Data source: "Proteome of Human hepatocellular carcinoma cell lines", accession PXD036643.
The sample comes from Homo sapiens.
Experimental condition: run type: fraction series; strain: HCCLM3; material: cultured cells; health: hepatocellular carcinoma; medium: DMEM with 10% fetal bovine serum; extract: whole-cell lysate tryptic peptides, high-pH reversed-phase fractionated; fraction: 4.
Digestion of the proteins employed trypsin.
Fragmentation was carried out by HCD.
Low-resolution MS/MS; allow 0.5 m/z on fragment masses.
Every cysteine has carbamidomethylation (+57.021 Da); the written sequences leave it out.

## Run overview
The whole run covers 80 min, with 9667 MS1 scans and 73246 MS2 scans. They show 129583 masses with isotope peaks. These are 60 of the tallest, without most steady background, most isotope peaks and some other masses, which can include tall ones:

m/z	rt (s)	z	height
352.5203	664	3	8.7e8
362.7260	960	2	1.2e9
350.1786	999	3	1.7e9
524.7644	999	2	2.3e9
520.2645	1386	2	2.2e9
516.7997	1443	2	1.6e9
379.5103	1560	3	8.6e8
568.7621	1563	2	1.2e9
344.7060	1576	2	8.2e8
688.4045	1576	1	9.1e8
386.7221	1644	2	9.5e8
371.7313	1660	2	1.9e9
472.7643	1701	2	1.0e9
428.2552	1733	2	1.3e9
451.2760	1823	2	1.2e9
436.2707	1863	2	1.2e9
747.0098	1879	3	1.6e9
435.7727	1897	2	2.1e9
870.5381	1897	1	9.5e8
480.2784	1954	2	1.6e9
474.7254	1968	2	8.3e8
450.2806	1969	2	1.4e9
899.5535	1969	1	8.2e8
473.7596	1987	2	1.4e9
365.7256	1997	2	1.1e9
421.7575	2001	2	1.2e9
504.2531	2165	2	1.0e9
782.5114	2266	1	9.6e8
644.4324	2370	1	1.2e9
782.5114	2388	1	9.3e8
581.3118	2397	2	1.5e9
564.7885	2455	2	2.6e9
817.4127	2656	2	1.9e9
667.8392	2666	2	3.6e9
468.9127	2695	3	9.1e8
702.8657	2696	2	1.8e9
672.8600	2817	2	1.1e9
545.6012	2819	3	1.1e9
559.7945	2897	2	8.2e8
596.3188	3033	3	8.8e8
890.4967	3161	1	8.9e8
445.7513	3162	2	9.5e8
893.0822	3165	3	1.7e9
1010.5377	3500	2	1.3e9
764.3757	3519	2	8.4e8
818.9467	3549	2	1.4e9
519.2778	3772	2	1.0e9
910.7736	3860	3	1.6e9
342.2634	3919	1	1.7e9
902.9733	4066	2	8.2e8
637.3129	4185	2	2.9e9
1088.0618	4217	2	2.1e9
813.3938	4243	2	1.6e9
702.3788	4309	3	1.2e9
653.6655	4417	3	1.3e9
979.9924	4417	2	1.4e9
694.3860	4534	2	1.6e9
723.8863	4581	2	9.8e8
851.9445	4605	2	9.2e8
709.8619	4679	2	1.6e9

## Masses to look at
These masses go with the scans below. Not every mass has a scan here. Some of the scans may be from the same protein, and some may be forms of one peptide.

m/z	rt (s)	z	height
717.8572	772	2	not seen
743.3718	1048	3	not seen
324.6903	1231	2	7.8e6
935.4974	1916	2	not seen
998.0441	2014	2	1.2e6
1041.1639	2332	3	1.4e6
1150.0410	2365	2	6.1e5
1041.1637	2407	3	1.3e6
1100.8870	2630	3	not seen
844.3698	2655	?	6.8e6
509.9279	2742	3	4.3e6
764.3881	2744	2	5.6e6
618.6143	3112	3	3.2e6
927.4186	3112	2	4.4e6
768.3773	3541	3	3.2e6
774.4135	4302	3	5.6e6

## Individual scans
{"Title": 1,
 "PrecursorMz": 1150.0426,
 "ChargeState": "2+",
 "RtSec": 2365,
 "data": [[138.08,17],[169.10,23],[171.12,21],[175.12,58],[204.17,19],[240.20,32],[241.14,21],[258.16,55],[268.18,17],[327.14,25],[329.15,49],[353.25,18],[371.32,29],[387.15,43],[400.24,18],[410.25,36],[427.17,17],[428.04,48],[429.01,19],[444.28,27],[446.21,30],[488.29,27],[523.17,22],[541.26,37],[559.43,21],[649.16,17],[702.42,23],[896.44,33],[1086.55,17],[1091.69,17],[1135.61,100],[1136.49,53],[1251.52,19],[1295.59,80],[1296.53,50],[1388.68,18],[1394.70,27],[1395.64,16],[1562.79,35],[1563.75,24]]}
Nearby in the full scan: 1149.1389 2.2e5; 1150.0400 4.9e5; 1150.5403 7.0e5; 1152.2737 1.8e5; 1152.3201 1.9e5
Potential peptides:
1) STSSTLCPAVCPAAGHTLTPDR (confidence 90%)
Peak identities: 175.12: y1 | 387.15: y3 | 488.29: y4 | 702.42: y6 | 896.44: y8 | 1135.61: y11 | 1295.59: y12 | 1394.70: y13 | 1562.79: y15 | 171.12: b2-H2O | 258.16: b3-H2O | 446.21: b5-H2O | 559.43: y11-H2O 2+ or b6-H2O | 1136.49: y11 isotope | 1296.53: y12 isotope | 1395.64: y13 isotope | 1563.75: y15 isotope

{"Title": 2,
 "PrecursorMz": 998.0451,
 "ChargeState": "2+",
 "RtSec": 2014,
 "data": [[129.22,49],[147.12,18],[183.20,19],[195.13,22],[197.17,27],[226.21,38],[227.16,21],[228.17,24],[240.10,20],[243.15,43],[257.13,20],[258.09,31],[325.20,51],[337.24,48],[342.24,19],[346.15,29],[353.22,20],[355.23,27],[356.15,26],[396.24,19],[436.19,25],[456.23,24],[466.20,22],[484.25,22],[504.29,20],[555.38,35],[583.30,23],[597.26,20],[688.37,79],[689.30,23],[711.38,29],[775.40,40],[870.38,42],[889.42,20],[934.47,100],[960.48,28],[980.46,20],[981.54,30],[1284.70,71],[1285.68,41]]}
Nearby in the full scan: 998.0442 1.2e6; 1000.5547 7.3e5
Potential peptides:
1) KLLEVQPQVANSPSSAAQK (confidence 99%)
Peak identities: 147.12: y1 | 346.15: y3 | 504.29: y5 | 688.37: y7 | 775.40: y8 | 889.42: y9 | 960.48: y10 | 1284.70: y13 | 934.47: y18 2+ | 355.23: b3 | 484.25: b4 | 583.30: b5 | 711.38: b6 | 257.13: y2-H2O | 258.09: y2-NH3 | 436.19: y9-H2O 2+ | 337.24: b3-H2O | 466.20: b4-H2O | 456.23: a4 | 555.38: a5 | 689.30: y7 isotope | 1285.68: y13 isotope

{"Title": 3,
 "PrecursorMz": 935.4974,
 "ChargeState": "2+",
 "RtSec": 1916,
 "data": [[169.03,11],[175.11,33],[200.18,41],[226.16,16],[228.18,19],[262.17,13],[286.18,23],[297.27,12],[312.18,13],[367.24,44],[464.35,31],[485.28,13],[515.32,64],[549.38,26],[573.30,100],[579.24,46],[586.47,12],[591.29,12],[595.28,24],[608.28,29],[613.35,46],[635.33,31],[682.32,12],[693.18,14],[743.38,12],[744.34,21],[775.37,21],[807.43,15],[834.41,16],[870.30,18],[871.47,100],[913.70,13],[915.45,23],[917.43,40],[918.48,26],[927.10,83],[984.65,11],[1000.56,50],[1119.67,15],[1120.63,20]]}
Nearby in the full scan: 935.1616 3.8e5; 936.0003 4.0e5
Potential peptides:
1) NLQEQTRPKPEFNIR (confidence 99%)
Peak identities: 175.11: y1 | 549.38: y4 | 775.37: y6 | 1000.56: y8 | 579.24: y9 2+ | 228.18: b2 | 485.28: b4 | 613.35: b5 | 870.30: b7 | 595.28: b5-H2O | 200.18: a2

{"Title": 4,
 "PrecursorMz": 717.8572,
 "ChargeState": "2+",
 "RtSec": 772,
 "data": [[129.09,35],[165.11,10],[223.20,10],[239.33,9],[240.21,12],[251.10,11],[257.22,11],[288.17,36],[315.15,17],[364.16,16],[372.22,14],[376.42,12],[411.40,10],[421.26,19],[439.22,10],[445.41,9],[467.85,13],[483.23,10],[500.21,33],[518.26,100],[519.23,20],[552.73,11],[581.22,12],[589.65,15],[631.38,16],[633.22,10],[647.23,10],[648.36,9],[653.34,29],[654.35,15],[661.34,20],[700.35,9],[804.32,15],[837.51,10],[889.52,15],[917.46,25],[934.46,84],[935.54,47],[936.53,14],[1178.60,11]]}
Potential peptides:
1) KQHICHIPGCGK (confidence 99%)
Peak identities: 364.16: y3 | 421.26: y4 | 518.26: y5 | 631.38: y6 | 1178.60: y10 | 257.22: b2 | 804.32: b6 | 917.46: b7 | 129.09: y1-H2O | 500.21: y5-H2O | 240.21: b2-NH3 | 889.52: a7 | 519.23: y5 isotope

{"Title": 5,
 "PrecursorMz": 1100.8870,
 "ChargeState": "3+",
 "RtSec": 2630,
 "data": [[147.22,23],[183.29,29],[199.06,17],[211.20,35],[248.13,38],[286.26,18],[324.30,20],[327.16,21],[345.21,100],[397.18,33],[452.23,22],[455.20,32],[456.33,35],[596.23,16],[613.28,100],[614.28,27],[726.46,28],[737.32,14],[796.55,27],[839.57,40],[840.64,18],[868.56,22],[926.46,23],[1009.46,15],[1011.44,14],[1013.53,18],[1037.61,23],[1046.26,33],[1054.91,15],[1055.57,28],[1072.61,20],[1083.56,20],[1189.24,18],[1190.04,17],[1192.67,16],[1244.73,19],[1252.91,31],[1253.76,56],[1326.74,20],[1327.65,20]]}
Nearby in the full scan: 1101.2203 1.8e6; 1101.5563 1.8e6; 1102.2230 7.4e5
Potential peptides:
1) RGAAAADLLSSSPESQHGGTQSPGGGQPLLQPTK (confidence 90%)
Peak identities: 147.22: y1 | 248.13: y2 | 345.21: y3 | 796.55: y7 | 1192.67: y12 | 613.28: b7 | 726.46: b8 | 839.57: b9 | 926.46: b10 | 1013.53: b11 | 1326.74: b14 | 868.56: b18 2+ | 1011.44: b21 2+ | 1054.91: b22 2+ | 1189.24: b26 2+ | 1252.91: b27 2+ | 327.16: y3-H2O | 456.33: y4-NH3 | 1083.56: b12-NH3 | 1072.61: a12 | 614.28: b7 isotope | 840.64: b9 isotope | 1327.65: b14 isotope

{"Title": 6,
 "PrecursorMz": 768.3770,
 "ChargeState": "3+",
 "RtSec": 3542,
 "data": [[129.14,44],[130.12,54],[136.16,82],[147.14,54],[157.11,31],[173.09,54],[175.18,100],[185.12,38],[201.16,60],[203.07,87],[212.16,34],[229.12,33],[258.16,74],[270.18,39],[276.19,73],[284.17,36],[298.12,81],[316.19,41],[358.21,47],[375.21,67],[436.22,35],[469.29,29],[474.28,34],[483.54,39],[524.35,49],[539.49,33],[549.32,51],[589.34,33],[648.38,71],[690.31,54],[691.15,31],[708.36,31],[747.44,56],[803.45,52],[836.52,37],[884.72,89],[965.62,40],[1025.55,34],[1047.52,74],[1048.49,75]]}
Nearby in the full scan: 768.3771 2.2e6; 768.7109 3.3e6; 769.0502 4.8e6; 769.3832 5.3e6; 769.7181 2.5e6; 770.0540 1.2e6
Potential peptides: unassigned

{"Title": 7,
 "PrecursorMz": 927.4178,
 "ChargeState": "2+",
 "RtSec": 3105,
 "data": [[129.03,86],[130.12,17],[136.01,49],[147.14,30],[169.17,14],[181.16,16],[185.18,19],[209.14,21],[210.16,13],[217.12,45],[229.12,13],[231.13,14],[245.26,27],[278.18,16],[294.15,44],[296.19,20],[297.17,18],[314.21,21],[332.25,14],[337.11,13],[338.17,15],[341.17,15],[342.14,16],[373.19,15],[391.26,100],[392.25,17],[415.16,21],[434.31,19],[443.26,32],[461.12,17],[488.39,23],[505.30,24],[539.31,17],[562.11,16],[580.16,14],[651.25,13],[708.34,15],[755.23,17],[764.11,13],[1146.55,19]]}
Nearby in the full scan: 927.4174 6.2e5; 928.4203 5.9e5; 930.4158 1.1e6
Potential peptides:
1) KTEDSFYNNSYNPFK (confidence 90%)
Peak identities: 147.14: y1 | 294.15: y2 | 391.26: y3 | 505.30: y4 | 1146.55: y9 | 708.34: b6 | 129.03: y1-H2O | 373.19: y3-H2O | 651.25: y5-NH3 | 341.17: b3-H2O | 342.14: b3-NH3 | 136.01: Y immonium | 392.25: y3 isotope

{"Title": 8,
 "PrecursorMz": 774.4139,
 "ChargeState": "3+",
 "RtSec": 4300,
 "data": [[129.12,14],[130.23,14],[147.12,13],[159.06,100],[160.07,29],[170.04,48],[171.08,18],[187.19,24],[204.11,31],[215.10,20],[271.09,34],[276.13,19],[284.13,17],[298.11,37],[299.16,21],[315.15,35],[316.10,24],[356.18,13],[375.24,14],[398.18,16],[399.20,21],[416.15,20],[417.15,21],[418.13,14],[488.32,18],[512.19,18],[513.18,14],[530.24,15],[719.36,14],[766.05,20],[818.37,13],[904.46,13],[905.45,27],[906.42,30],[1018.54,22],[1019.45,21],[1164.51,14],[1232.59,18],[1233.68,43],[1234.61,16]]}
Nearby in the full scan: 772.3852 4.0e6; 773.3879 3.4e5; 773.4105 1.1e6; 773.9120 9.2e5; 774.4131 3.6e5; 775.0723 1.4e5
Potential peptides: unassigned

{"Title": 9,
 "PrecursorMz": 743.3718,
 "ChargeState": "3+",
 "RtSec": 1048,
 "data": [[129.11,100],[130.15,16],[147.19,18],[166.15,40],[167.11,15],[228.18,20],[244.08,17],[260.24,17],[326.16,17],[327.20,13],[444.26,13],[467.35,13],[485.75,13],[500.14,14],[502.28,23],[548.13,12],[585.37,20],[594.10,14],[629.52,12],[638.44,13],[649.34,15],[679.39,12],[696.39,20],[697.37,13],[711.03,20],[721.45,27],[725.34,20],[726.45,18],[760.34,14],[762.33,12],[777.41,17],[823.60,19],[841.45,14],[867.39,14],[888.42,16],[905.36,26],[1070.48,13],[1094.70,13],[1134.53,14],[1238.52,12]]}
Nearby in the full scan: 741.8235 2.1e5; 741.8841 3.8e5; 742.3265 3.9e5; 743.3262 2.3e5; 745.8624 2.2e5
Potential peptides:
1) VKPTGGPGGGGTQTQQQM[Oxidation]NQLK (confidence 90%)
Peak identities: 147.19: y1 | 260.24: y2 | 502.28: y4 | 649.34: y5 | 777.41: y6 | 905.36: y7 | 1134.53: y9 | 711.03: y12 2+ | 228.18: b2 | 1094.70: b13 | 548.13: b13 2+ | 129.11: y1-H2O | 760.34: y6-NH3 | 888.42: y7-NH3

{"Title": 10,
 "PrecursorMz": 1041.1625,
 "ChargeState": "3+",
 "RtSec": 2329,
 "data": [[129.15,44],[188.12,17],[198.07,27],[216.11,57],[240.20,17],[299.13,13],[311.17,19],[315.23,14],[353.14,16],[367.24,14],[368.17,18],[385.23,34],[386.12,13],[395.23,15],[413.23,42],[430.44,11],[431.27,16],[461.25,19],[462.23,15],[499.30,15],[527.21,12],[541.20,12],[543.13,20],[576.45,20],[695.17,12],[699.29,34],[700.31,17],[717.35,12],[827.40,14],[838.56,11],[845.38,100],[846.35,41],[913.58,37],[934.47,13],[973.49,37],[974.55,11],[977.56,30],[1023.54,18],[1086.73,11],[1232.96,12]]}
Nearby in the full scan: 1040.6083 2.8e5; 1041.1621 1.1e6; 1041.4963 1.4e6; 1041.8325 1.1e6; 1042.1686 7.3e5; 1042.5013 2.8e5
Potential peptides:
1) NTNTINN[Deamidated]GTQQQAQSMTTTIKPGDDWKK (confidence 65%)
2) NTNTIN[Deamidated]NGTQQQAQSMTTTIKPGDDWKK (confidence 10%)
3) other (confidence 25%)
The site of the modification is ambiguous.
Peak identities (first sequence): 461.25: y3 | 576.45: y4 | 845.38: y7 | 973.49: y8 | 1086.73: y9 | 1232.96: y22 2+ | 216.11: b2 | 431.27: b4 | 129.15: y1-H2O | 827.40: y7-H2O | 198.07: b2-H2O | 413.23: b4-H2O | 527.21: b5-NH3 | 188.12: a2 | 846.35: y7 isotope | 974.55: y8 isotope

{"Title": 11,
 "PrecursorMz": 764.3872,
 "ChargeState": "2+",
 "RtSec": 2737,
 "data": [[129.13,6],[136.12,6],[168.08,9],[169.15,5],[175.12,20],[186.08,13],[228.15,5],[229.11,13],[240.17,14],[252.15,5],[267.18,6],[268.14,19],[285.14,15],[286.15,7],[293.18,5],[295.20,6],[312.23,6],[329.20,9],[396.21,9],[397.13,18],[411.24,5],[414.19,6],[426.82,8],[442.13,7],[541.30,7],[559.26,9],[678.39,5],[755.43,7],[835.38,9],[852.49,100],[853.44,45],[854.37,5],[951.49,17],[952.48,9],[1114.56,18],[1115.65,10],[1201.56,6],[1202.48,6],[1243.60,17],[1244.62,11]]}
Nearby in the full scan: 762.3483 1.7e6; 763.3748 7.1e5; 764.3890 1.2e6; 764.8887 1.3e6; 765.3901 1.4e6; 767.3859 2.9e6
Potential peptides:
1) QGVEYVPACLVHR (confidence 99%)
Peak identities: 175.12: y1 | 312.23: y2 | 411.24: y3 | 852.49: y7 | 426.82: y7 2+ | 951.49: y8 | 1114.56: y9 | 1243.60: y10 | 186.08: b2 | 285.14: b3 | 414.19: b4 | 295.20: y2-NH3 | 835.38: y7-NH3 | 168.08: b2-H2O | 267.18: b3-H2O | 268.14: b3-NH3 | 396.21: b4-H2O | 397.13: b4-NH3 | 559.26: b5-H2O | 136.12: Y immonium | 853.44: y7 isotope | 952.48: y8 isotope | 1115.65: y9 isotope | 1244.62: y10 isotope

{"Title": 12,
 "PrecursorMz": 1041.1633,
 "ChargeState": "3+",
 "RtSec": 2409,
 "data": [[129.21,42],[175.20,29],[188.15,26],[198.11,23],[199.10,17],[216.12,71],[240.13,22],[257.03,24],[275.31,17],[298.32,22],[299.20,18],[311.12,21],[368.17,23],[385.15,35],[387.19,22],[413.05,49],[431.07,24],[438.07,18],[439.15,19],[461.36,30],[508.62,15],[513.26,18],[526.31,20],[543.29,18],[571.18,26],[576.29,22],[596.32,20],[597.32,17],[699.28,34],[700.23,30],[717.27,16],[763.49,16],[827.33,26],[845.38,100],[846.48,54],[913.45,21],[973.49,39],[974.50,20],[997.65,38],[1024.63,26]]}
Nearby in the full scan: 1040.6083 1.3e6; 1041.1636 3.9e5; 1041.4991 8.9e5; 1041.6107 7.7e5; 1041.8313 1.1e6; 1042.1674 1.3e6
Potential peptides:
1) NTNTINN[Deamidated]GTQQQAQSMTTTIKPGDDWKK (confidence 70%)
2) NTNTIN[Deamidated]NGTQQQAQSMTTTIKPGDDWKK (confidence 10%)
3) other (confidence 20%)
The site of the modification is ambiguous.
Peak identities (first sequence): 275.31: y2 | 461.36: y3 | 576.29: y4 | 845.38: y7 | 973.49: y8 | 216.12: b2 | 431.07: b4 | 387.19: b7 2+ | 827.33: y7-H2O | 198.11: b2-H2O | 526.31: b5-H2O | 913.45: b9-H2O | 188.15: a2 | 846.48: y7 isotope | 974.50: y8 isotope

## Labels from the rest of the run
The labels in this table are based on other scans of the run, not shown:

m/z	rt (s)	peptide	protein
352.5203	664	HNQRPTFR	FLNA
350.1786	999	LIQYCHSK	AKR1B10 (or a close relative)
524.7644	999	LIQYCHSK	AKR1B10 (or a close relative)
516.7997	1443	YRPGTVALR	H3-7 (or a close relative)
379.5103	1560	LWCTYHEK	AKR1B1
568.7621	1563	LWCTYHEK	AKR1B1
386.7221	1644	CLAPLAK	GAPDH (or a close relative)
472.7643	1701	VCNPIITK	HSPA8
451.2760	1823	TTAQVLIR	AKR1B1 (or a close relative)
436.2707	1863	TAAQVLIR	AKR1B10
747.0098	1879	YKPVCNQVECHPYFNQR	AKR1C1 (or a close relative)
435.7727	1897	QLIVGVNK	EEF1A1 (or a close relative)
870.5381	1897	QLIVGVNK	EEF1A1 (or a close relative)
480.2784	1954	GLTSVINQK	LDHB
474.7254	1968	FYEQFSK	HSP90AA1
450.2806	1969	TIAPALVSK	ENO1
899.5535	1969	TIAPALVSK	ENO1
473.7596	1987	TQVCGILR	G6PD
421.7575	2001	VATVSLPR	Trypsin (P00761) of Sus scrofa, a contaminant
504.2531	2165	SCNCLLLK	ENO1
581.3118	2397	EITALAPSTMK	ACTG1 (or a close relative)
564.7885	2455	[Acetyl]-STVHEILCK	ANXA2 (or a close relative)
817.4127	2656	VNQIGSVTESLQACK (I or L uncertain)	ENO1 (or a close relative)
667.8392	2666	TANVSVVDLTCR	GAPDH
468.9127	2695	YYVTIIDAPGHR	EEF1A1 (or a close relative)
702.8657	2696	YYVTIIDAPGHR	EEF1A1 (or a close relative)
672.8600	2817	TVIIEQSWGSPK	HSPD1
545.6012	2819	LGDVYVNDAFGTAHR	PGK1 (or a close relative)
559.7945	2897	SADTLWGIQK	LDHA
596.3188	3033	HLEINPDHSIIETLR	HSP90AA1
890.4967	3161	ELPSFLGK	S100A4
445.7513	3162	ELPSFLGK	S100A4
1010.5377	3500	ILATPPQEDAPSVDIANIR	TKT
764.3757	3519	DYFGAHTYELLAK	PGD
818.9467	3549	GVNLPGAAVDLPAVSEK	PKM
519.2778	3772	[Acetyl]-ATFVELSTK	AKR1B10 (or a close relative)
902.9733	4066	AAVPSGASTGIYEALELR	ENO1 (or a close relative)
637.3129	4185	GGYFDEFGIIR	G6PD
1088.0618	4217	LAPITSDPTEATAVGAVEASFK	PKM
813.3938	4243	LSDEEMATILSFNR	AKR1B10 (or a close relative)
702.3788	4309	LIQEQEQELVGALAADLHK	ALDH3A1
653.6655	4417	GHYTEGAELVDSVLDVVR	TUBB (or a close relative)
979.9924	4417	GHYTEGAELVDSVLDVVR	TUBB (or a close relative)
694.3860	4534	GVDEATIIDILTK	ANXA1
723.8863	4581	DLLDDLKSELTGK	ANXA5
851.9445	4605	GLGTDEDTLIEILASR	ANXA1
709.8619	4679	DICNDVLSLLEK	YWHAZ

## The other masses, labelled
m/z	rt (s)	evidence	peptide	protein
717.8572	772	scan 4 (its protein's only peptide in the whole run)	KQHICHIPGCGK	SP3 (rests on one peptide)
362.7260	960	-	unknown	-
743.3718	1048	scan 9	VKPTGGPGGGGTQTQQQM[Oxidation]NQLK	DDX6
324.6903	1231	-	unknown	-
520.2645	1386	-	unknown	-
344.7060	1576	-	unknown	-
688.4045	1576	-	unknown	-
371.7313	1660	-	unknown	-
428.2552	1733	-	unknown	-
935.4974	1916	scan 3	NLQEQTRPKPEFNIR	HABP4
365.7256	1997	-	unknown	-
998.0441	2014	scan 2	KLLEVQPQVANSPSSAAQK	EHBP1
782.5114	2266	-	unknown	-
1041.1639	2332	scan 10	NTNTINN[Deamidated]GTQQQAQSMTTTIKPGDDWKK (uncertain)	DDX6, if the peptide is right
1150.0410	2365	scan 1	STSSTLCPAVCPAAGHTLTPDR	RAB3IL1
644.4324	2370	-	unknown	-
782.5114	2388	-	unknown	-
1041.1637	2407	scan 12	NTNTINN[Deamidated]GTQQQAQSMTTTIKPGDDWKK (uncertain)	DDX6, if the peptide is right
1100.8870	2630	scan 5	RGAAAADLLSSSPESQHGGTQSPGGGQPLLQPTK	PTPN23
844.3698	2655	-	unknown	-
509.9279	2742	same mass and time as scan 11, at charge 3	QGVEYVPACLVHR	SURF2
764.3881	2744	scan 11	QGVEYVPACLVHR	SURF2
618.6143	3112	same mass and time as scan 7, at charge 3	KTEDSFYNNSYNPFK	EHBP1
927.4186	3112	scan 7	KTEDSFYNNSYNPFK	EHBP1
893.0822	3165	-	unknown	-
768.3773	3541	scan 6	unknown	-
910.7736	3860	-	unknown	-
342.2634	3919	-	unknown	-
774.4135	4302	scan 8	unknown	-

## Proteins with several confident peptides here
- Scans 2 and 7: 2 peptides of EH domain-binding protein 1 (EHBP1, Q8NDI1). These scans cover residues 298-312 and 953-971 of its 1231 residues.